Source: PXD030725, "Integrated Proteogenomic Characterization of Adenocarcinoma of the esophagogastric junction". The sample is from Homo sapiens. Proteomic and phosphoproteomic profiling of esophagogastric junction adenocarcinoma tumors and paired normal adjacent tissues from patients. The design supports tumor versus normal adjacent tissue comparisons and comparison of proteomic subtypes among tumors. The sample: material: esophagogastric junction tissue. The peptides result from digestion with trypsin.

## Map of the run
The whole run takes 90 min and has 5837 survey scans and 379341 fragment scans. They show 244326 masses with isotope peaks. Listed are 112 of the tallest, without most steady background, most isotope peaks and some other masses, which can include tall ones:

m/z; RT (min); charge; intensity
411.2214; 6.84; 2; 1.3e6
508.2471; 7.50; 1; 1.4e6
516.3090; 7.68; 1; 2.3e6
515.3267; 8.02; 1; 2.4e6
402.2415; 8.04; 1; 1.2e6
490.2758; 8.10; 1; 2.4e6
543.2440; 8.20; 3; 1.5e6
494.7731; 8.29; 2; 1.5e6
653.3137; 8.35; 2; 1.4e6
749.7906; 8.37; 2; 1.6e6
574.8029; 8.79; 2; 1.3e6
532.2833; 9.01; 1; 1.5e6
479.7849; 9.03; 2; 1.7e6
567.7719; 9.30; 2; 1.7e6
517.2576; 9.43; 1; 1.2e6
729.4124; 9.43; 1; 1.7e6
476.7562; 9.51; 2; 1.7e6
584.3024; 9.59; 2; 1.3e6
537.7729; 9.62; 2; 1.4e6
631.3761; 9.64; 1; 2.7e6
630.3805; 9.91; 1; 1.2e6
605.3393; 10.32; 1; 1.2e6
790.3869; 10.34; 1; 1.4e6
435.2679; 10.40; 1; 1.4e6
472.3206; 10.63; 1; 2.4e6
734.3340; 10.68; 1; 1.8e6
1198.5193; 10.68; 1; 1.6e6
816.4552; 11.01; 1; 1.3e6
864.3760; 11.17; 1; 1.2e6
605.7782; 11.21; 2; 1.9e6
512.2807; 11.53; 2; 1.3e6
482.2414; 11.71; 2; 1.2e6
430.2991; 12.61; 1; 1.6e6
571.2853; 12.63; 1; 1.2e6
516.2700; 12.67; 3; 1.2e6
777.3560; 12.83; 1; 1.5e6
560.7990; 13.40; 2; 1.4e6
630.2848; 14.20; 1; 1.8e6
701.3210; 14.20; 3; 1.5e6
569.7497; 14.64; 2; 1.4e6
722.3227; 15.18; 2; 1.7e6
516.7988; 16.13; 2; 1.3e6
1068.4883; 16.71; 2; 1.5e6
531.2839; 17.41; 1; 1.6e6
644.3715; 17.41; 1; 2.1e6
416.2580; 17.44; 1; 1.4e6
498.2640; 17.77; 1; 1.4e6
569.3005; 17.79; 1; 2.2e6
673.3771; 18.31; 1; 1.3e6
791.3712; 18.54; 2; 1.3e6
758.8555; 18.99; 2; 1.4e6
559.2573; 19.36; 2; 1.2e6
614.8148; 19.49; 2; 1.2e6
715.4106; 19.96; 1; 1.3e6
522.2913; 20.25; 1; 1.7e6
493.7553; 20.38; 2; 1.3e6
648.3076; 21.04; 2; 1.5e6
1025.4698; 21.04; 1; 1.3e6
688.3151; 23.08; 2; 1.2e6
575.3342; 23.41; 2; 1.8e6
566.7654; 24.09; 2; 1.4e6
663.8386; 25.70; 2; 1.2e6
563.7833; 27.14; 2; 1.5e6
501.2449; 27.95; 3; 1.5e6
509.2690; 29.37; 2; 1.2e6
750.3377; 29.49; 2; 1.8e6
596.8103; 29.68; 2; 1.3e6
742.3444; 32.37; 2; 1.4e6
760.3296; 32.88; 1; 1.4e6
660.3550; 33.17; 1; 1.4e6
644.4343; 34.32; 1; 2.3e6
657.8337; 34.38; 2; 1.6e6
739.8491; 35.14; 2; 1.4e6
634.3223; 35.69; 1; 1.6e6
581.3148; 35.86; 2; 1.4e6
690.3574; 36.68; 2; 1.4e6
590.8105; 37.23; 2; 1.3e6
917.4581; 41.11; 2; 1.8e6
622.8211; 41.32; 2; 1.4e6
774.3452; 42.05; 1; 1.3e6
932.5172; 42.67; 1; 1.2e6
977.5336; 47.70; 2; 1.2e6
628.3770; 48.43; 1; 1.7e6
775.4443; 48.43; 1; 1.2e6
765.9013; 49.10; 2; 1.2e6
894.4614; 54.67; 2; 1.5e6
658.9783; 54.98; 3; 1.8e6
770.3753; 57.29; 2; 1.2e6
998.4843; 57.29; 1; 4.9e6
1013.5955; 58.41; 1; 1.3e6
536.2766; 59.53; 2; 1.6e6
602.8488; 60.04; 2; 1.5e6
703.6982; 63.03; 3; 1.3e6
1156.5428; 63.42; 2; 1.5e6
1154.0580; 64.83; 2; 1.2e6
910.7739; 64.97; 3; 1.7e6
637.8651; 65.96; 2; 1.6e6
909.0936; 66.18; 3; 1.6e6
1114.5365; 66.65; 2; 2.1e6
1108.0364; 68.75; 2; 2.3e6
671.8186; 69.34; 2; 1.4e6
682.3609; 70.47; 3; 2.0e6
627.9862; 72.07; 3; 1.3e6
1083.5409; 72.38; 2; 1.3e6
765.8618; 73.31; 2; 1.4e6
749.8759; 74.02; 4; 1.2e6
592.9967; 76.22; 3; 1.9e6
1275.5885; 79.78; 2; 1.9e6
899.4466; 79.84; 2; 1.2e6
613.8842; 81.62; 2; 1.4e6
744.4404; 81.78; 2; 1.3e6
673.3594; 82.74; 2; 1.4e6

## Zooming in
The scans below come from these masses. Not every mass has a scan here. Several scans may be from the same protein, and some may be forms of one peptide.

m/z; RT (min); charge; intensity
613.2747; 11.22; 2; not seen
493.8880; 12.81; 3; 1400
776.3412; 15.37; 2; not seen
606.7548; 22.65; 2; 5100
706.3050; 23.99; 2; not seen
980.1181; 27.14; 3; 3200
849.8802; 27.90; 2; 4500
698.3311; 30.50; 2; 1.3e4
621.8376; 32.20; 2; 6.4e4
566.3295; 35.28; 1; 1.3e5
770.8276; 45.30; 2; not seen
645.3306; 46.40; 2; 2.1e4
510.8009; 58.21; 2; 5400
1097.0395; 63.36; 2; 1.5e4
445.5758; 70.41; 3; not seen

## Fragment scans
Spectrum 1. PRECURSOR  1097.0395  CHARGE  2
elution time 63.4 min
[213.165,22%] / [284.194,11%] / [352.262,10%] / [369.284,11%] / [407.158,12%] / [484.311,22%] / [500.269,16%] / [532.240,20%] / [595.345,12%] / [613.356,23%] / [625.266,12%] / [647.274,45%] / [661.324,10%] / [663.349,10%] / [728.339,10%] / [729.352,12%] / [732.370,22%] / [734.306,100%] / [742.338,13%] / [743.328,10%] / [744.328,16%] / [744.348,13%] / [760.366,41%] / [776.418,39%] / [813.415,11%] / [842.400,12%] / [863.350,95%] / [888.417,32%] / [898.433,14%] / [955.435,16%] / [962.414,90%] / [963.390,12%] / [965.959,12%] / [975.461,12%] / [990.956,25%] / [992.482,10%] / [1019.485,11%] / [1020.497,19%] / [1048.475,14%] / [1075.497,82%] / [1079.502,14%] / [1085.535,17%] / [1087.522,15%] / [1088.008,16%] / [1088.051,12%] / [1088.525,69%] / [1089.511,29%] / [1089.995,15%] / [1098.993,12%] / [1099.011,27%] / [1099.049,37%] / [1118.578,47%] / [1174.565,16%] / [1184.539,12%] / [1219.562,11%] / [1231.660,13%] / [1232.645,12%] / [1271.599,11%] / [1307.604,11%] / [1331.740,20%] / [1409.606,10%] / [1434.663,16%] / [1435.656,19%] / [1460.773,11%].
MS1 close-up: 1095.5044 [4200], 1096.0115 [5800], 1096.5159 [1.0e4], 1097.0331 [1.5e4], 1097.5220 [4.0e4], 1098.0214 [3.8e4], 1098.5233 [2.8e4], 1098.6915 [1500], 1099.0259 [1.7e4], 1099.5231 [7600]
Top candidate: LVALSEYDQVLVESDNENR
Confidence in the match: confident
Peak annotations: 532.24 y4 | 647.27 y5 +D | 734.31 y6 +S | 863.35 y7 +E | 962.41 y8 +V | 1075.50 y9 +L | 1174.57 y10 +V | 955.44 y16++ | 990.96 y17++ +A | 284.19 b3 +LVA | 484.31 b5 +LS | 613.36 b6 +E | 776.42 b7 +Y | 1019.49 b9 +DQ | 1118.58 b10 +V | 1231.66 b11 +L | 595.35 b6-H2O | 1088.05 parent-H2O++ | 1088.53 parent-NH3++ | 407.16 internal YDQ

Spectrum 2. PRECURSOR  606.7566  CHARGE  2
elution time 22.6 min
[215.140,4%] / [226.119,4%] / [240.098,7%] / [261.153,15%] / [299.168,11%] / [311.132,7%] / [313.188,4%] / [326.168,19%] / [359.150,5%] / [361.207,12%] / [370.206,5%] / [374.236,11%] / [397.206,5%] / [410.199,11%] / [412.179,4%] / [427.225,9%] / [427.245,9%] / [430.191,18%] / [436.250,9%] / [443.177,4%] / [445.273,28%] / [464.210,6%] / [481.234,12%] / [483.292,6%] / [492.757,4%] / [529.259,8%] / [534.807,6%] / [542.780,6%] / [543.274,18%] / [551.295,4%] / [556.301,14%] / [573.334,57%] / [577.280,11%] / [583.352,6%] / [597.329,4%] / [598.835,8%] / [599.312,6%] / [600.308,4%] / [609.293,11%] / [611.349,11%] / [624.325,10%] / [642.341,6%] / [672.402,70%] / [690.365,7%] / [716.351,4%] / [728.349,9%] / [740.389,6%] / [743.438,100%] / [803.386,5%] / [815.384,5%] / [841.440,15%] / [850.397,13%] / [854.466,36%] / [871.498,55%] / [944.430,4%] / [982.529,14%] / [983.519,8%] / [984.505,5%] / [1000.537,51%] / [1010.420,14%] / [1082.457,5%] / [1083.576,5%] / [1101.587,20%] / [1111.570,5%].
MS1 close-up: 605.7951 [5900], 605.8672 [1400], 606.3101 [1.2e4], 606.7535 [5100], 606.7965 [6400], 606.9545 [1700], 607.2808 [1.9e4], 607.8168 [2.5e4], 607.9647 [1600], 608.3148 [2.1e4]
Top candidate: MAC[Carbamidomethyl]C[Carbamidomethyl]LSDEVK
Confidence in the match: probable
Peak annotations: 577.28 y5 | 690.37 y6 +L | 850.40 y7 +C[Carbamidomethyl] | 1010.42 y8 +C[Carbamidomethyl]

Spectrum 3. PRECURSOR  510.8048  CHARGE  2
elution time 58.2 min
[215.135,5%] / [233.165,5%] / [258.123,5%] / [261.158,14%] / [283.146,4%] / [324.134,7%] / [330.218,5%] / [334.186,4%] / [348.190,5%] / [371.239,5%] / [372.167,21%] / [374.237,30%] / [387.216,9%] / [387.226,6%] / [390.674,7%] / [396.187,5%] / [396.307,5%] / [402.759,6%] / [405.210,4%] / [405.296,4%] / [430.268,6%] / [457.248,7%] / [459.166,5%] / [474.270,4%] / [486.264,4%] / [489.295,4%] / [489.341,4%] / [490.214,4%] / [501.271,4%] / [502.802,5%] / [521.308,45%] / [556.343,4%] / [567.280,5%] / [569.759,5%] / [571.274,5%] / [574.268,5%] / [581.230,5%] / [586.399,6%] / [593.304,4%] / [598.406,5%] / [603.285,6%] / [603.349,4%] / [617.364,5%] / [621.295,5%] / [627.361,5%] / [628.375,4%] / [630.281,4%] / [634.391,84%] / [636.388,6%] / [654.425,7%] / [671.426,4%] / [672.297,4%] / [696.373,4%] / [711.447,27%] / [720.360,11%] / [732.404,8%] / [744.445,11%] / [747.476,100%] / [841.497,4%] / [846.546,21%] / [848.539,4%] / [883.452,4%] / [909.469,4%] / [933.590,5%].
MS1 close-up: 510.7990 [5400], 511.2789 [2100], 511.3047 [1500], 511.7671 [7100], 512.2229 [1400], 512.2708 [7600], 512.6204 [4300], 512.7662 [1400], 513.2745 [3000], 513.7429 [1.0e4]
Top candidate: SSVILFLNK
Confidence in the match: confident
Peak annotations: 261.16 y2 +NK | 374.24 y3 +L | 521.31 y4 +F | 634.39 y5 +L | 747.48 y6 +I | 846.55 y7 +V | 933.59 y8 +S | 387.23 b4 | 617.36 y5-NH3

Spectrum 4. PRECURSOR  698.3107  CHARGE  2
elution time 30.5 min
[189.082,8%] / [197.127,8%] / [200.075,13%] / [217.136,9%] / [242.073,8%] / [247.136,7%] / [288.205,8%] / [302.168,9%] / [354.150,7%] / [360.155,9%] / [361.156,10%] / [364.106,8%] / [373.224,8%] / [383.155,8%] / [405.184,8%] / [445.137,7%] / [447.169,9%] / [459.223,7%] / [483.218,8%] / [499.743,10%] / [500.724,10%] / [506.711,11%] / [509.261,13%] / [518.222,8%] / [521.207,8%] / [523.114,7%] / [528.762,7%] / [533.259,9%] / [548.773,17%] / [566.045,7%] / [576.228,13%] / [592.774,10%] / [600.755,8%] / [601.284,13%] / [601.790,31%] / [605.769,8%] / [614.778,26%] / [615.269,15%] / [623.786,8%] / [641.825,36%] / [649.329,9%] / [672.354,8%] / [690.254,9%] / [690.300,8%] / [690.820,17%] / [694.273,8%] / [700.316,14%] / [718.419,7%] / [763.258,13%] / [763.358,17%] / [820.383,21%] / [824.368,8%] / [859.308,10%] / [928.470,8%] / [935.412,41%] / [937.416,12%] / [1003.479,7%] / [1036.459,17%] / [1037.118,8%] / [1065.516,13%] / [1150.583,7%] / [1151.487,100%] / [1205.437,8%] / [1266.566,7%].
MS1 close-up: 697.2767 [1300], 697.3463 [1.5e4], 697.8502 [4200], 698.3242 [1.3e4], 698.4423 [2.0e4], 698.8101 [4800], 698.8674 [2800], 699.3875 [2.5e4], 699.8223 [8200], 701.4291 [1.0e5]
Top candidate: MLDTDGNEMIEK
Confidence in the match: confident
Peak annotations: 649.33 y5 | 763.36 y6 +N | 820.38 y7 +G | 935.41 y8 +D | 1036.46 y9 +T | 1151.49 y10 +D | 360.16 b3 +MLD | 576.23 b5 +TD | 623.79 y11-H2O++ | 859.31 b8-NH3 | 217.14 a2

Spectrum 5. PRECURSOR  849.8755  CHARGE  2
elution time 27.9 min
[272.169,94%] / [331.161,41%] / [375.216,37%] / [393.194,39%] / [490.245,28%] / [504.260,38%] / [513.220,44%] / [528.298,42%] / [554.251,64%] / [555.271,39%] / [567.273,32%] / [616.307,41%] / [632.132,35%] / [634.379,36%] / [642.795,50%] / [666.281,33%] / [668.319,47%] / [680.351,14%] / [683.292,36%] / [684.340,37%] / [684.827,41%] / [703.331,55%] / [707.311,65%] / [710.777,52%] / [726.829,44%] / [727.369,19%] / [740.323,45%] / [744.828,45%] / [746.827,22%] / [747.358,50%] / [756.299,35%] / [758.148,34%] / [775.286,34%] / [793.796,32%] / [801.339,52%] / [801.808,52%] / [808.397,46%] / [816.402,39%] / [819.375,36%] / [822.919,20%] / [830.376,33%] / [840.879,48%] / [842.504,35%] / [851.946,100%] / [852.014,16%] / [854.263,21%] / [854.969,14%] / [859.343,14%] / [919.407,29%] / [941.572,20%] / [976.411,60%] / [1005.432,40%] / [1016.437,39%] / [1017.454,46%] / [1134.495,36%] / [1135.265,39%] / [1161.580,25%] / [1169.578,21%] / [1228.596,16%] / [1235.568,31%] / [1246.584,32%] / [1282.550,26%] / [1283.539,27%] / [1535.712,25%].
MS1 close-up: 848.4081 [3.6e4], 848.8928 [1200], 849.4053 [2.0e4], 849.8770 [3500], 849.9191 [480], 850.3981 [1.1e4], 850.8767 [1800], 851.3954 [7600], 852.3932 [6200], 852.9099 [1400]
Top candidate: SSLEHEGEYYMTPR
Confidence in the match: confident
Peak annotations: 272.17 y2 +PR | 504.26 y4 +MT | 830.38 y6 +YY | 1016.44 y8 +GE | 1282.55 y10 +HE | 554.25 b5 | 683.29 b6 +E | 740.32 b7 +G

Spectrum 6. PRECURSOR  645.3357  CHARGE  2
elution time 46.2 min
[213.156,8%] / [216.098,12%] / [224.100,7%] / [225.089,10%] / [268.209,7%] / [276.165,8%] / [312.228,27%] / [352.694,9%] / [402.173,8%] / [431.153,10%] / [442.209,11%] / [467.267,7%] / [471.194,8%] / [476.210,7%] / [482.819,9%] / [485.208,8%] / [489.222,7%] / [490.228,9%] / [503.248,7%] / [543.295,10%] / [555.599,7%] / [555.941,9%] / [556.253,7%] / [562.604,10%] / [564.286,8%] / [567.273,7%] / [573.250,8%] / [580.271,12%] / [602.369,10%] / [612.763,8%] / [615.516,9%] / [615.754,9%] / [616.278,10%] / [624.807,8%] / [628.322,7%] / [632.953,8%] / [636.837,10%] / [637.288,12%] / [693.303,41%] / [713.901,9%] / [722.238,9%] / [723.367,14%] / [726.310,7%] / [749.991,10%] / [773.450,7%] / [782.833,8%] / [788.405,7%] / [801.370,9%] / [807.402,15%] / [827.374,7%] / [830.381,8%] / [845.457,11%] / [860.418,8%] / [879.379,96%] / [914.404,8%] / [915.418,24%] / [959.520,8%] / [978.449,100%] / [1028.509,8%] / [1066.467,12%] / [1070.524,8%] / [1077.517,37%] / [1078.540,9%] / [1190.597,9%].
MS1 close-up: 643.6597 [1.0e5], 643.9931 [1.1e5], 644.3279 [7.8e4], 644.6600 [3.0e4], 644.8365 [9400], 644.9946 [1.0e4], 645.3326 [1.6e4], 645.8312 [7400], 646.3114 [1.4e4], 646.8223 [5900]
Top candidate: VLVVWDETSNK
Confidence in the match: confident
Peak annotations: 693.30 y6 | 879.38 y7 +W | 978.45 y8 +V | 1077.52 y9 +V | 1190.60 y10 +L | 213.16 b2 +VL | 312.23 b3 +V | 431.15 internal WDE

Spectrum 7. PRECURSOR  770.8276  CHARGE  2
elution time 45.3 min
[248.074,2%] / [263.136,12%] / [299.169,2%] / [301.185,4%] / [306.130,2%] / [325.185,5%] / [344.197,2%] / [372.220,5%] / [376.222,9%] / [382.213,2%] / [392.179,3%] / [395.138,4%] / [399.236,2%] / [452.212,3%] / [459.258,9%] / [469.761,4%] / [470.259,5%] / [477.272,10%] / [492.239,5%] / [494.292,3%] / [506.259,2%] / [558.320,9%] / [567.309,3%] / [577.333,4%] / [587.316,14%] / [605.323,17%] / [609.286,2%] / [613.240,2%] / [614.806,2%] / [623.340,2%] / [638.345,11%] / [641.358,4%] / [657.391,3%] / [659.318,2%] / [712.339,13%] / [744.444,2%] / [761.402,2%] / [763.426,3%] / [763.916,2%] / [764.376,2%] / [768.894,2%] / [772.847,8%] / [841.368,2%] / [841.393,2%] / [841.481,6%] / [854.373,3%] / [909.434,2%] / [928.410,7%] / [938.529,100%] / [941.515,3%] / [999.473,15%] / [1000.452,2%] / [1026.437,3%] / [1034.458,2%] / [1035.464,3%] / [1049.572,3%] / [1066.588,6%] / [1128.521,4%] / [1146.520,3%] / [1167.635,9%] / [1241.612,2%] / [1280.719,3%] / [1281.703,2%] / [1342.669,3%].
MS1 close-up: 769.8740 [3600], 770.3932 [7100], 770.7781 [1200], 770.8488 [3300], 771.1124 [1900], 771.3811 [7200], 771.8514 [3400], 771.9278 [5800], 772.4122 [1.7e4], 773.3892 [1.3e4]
Top candidate: SC[Carbamidomethyl]FFASEPYYNR
Confidence in the match: probable
Peak annotations: 712.34 y5 | 841.39 y6 +E | 928.41 y7 +S | 999.47 y8 +A | 1146.52 y9 +F | 248.07 b2 +SC[Carbamidomethyl] | 395.14 b3 +F | 613.24 b5 +FA | 1128.52 y9-H2O

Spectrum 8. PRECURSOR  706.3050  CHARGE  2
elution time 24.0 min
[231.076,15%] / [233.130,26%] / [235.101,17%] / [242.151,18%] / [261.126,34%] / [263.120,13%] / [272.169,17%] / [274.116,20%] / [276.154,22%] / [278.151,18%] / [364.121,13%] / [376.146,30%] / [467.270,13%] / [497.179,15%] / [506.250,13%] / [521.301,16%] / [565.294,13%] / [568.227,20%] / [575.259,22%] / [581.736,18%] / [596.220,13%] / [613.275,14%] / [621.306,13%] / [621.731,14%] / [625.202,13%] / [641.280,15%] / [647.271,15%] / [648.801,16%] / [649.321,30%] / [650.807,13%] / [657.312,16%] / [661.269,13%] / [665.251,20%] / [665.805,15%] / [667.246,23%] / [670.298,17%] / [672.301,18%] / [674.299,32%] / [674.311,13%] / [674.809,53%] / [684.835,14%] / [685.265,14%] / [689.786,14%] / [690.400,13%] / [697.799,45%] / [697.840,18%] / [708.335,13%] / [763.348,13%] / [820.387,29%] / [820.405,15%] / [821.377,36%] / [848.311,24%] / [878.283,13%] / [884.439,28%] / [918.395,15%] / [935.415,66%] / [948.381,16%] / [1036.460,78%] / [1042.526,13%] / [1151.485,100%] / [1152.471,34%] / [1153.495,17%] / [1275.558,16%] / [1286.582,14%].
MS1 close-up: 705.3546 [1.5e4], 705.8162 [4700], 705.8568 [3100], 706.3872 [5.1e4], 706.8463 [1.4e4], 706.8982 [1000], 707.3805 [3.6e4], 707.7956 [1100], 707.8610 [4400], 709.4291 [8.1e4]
Relative to scan 4, the neutral mass is about 15.99 Da heavier. The peaks in common include that scan's y5, y7, y8, y9 and y10.
Top candidate: M[Oxidation]LDTDGNEMIEK
Confidence in the match: confident
Peak annotations: 276.15 y2 +EK | 649.32 y5 +EMI | 820.39 y7 +GN | 935.42 y8 +D | 1036.46 y9 +T | 1151.49 y10 +D | 261.13 b2 +M[Oxidation]L | 233.13 a2 | 674.31 parent-CH4SO++ | 697.80 parent-NH3++

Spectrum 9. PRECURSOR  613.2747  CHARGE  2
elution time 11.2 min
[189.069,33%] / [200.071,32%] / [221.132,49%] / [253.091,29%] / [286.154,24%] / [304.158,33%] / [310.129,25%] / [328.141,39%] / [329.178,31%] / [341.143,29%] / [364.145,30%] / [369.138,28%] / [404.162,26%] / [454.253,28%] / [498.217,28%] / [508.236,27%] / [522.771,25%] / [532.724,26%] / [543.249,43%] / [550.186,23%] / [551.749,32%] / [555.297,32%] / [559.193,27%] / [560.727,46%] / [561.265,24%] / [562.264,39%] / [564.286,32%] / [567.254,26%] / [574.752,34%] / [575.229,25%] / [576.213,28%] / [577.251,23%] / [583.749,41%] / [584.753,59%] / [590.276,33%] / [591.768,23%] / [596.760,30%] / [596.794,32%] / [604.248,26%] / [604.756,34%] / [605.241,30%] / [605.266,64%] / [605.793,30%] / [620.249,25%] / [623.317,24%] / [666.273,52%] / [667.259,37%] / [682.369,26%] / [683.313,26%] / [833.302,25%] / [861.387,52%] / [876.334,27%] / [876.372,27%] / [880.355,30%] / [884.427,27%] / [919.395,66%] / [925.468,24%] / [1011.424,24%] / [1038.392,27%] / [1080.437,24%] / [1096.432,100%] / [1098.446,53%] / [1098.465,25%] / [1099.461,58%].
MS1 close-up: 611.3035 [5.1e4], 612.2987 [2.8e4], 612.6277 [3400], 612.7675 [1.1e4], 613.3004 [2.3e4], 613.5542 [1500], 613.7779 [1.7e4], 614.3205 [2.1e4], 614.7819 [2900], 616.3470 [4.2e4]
Top candidate: not identified

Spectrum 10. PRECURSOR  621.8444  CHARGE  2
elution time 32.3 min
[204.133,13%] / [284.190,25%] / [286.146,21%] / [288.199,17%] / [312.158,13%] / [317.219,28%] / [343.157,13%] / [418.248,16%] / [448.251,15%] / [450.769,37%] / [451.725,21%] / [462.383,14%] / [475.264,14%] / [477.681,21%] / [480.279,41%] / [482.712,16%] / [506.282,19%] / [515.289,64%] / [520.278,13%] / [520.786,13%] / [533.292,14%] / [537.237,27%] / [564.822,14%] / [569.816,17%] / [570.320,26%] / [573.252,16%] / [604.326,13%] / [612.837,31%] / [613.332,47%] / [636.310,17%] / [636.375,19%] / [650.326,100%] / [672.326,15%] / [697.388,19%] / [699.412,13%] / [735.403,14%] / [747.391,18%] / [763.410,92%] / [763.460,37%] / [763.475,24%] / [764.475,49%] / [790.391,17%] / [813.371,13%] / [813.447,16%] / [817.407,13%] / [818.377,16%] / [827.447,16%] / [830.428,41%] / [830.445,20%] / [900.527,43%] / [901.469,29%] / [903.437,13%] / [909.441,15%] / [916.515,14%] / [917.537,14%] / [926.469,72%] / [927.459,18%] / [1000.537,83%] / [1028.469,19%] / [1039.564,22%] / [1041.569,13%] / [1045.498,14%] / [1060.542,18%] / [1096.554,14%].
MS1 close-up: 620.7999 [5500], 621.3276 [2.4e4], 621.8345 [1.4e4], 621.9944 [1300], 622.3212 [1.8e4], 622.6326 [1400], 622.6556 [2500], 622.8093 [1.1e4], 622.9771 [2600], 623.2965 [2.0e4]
Top candidate: NVEHGIIYIGK
Confidence in the match: confident
Peak annotations: 204.13 y2 +GK | 317.22 y3 +I | 480.28 y4 +Y | 763.48 y7 +GII | 900.53 y8 +H | 450.77 y8++ | 515.29 y9++ +E | 564.82 y10++ +V | 343.16 b3 +NVE | 537.24 b5 +HG | 650.33 b6 +I | 763.41 b7 +I | 926.47 b8 +Y | 1039.56 b9 +I | 520.28 b9++ | 506.28 y9-H2O++ | 909.44 b8-NH3 | 612.84 parent-H2O++ | 613.33 parent-NH3++

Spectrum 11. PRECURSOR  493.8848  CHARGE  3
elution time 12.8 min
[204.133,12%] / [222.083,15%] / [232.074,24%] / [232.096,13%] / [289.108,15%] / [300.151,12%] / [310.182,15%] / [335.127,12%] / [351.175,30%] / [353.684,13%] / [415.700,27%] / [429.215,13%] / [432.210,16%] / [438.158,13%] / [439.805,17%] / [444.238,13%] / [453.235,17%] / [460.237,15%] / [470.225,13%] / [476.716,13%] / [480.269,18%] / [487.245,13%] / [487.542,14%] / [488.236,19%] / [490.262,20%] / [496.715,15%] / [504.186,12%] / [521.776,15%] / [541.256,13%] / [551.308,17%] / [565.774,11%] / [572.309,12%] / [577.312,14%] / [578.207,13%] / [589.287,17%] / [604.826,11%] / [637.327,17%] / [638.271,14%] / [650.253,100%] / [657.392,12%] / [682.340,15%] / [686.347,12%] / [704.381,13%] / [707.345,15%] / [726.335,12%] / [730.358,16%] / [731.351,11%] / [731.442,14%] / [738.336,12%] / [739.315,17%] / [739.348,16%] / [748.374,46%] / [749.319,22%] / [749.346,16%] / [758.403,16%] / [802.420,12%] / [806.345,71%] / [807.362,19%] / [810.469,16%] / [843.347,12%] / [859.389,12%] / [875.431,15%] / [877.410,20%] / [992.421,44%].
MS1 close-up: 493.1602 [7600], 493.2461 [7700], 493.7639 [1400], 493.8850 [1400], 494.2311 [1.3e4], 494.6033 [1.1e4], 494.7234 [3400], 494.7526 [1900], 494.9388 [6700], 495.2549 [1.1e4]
Top candidate: HAAAHWGVEDAC[Carbamidomethyl]R
Confidence in the match: likely
Peak annotations: 650.25 y5 | 749.32 y6 +V | 806.35 y7 +G | 992.42 y8 +W | 496.72 y8++ | 351.18 b4 | 488.24 b5 +H | 415.70 b8++ +WGV | 504.19 y4-NH3 | 470.23 b5-H2O | 460.24 a5

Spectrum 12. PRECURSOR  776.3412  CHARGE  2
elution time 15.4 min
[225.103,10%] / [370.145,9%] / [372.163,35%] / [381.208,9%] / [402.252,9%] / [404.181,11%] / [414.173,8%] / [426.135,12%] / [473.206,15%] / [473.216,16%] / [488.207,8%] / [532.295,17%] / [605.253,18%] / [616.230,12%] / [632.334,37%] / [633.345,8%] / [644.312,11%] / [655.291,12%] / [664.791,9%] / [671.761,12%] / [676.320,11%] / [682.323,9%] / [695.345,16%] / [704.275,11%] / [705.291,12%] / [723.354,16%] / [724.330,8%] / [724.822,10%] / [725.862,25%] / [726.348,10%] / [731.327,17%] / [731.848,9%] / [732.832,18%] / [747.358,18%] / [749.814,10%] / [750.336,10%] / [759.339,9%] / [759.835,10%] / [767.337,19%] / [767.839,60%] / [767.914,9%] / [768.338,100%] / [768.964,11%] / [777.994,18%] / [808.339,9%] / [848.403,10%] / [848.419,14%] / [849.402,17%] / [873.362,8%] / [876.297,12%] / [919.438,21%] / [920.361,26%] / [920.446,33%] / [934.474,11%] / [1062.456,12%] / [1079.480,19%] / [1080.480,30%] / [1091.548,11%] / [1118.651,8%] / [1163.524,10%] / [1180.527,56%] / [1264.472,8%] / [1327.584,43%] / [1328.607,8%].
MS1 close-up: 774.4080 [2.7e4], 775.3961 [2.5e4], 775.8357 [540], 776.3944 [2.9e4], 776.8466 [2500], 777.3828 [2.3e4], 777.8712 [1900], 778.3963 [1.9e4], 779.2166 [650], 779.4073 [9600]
Top candidate: SHFTC[Carbamidomethyl]ATDTENIR
Confidence in the match: confident
Peak annotations: 402.25 y3 +NIR | 632.33 y5 +TE | 747.36 y6 +D | 848.40 y7 +T | 919.44 y8 +A | 1079.48 y9 +C[Carbamidomethyl] | 1180.53 y10 +T | 1327.58 y11 +F | 732.83 y12++ +H | 372.16 b3 +SHF | 473.22 b4 +T | 704.28 b6 +C[Carbamidomethyl]A | 920.36 b8 +TD | 1264.47 b11 +TEN | 1062.46 y9-NH3 | 655.29 y11-H2O++ | 724.33 y12-NH3++ | 767.34 parent-H2O++ | 767.84 parent-NH3++ | 768.34 parent-NH3++ iso1

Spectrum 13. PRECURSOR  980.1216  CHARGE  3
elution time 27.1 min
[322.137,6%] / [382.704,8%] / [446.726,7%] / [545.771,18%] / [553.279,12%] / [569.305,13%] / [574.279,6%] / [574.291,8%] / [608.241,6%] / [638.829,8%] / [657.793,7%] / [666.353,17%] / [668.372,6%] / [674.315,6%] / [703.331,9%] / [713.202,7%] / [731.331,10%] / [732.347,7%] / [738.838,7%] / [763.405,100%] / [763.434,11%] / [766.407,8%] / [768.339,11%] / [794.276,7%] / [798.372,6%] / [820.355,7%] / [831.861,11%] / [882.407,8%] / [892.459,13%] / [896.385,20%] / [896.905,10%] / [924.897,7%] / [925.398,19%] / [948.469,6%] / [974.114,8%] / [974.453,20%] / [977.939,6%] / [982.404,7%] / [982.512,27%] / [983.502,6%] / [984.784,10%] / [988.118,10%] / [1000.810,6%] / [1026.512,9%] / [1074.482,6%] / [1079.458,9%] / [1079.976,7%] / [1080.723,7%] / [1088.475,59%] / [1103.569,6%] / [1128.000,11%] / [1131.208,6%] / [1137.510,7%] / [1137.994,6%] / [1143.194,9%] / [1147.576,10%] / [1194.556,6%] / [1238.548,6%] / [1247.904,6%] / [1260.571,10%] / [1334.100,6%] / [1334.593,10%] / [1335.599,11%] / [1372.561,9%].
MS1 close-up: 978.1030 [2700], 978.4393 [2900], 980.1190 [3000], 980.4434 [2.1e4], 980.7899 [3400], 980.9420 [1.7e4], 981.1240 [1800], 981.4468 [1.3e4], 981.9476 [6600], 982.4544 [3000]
Top candidate: RPGGAGGPPIQDEDEGEEGPTEPPPAEPR
Confidence in the match: probable
Peak annotations: 569.31 y5 | 666.35 y6 +P | 763.41 y7 +P | 892.46 y8 +E | 446.73 y8++ | 545.77 y10++ +PT | 1147.58 y11 +G | 574.29 y11++ | 703.33 y13++ +EE | 553.28 b7 | 1103.57 b12 | 674.32 b14++ +ED | 738.84 b15++ +E | 831.86 b17++ +GE | 896.39 b18++ +E | 924.90 b19++ +G | 1088.48 b22++ +PTE | 1334.10 b27++ | 1334.59 y27-NH3++ | 1079.46 b22-H2O++ | 1079.98 b22-NH3++ | 1128.00 b23-H2O++ | 1260.57 b26-H2O++ | 974.11 parent-H2O+++ | 974.45 parent-NH3+++

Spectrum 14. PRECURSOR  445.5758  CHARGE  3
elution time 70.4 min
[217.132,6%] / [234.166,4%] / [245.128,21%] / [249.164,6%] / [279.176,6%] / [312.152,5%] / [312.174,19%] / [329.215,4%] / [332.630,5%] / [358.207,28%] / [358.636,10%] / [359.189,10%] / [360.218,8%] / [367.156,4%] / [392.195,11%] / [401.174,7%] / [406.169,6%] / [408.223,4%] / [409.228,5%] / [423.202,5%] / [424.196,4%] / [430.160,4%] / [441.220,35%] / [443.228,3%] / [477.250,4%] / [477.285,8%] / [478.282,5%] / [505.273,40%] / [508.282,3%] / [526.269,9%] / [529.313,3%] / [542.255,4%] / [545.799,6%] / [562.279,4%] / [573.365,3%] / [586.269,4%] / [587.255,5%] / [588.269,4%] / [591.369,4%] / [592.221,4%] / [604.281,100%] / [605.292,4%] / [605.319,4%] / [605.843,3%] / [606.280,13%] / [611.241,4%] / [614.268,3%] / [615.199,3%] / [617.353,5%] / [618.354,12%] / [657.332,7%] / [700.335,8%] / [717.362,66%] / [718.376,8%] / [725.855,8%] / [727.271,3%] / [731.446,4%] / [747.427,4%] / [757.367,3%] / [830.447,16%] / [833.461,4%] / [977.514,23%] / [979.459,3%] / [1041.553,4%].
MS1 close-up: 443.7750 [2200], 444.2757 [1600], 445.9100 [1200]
Top candidate: PFLFLIYEHR
Confidence in the match: confident
Peak annotations: 312.17 y2 +HR | 441.22 y3 +E | 604.28 y4 +Y | 717.36 y5 +I | 359.19 y5++ | 830.45 y6 +L | 977.51 y7 +F | 545.80 y8++ +L | 245.13 b2 +PF | 358.21 b3 +L | 505.27 b4 +F | 618.35 b5 +L | 731.45 b6 +I | 423.20 y3-H2O | 424.20 y3-NH3 | 586.27 y4-H2O | 587.26 y4-NH3 | 700.34 y5-NH3 | 217.13 a2 | 477.29 a4 | 408.22 internal FLF

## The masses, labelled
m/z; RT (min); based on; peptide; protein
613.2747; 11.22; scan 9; unassigned; -
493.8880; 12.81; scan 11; HAAAHWGVEDAC[Carbamidomethyl]R (uncertain); PPP1R12C, if the peptide is right
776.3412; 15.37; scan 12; SHFTC[Carbamidomethyl]ATDTENIR; GNA11 (or a close relative)
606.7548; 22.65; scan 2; MAC[Carbamidomethyl]C[Carbamidomethyl]LSDEVK; GNA11
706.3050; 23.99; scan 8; M[Oxidation]LDTDGNEMIEK; MICU2
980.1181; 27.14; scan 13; RPGGAGGPPIQDEDEGEEGPTEPPPAEPR; PPP1R12C
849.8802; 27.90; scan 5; SSLEHEGEYYMTPR; MICU2
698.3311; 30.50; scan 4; MLDTDGNEMIEK; MICU2
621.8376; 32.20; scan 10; NVEHGIIYIGK; MICU2
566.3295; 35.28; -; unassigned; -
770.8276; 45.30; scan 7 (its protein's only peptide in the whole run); SC[Carbamidomethyl]FFASEPYYNR; SP100 (rests on one peptide)
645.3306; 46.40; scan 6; VLVVWDETSNK; SH3BP2
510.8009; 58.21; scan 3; SSVILFLNK; GNA11 (or a close relative)
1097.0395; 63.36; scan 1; LVALSEYDQVLVESDNENR; GNA11 (or a close relative)
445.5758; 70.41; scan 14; PFLFLIYEHR; SERPIND1

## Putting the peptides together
- Scans 1, 2, 3 and 12: 4 peptides of Guanine nucleotide-binding protein subunit alpha-11 (GNA11, P29992). These scans cover residues 7-16, 229-247, 267-275 and 326-338 of its 359 residues. 3 of the peptides could also come from a close relative.
- Scans 4, 5, 8 and 10: 3 peptides of Calcium uptake protein 2, mitochondrial (MICU2, Q8IYU8). These scans cover residues 72-82, 94-107 and 183-194 of its 434 residues.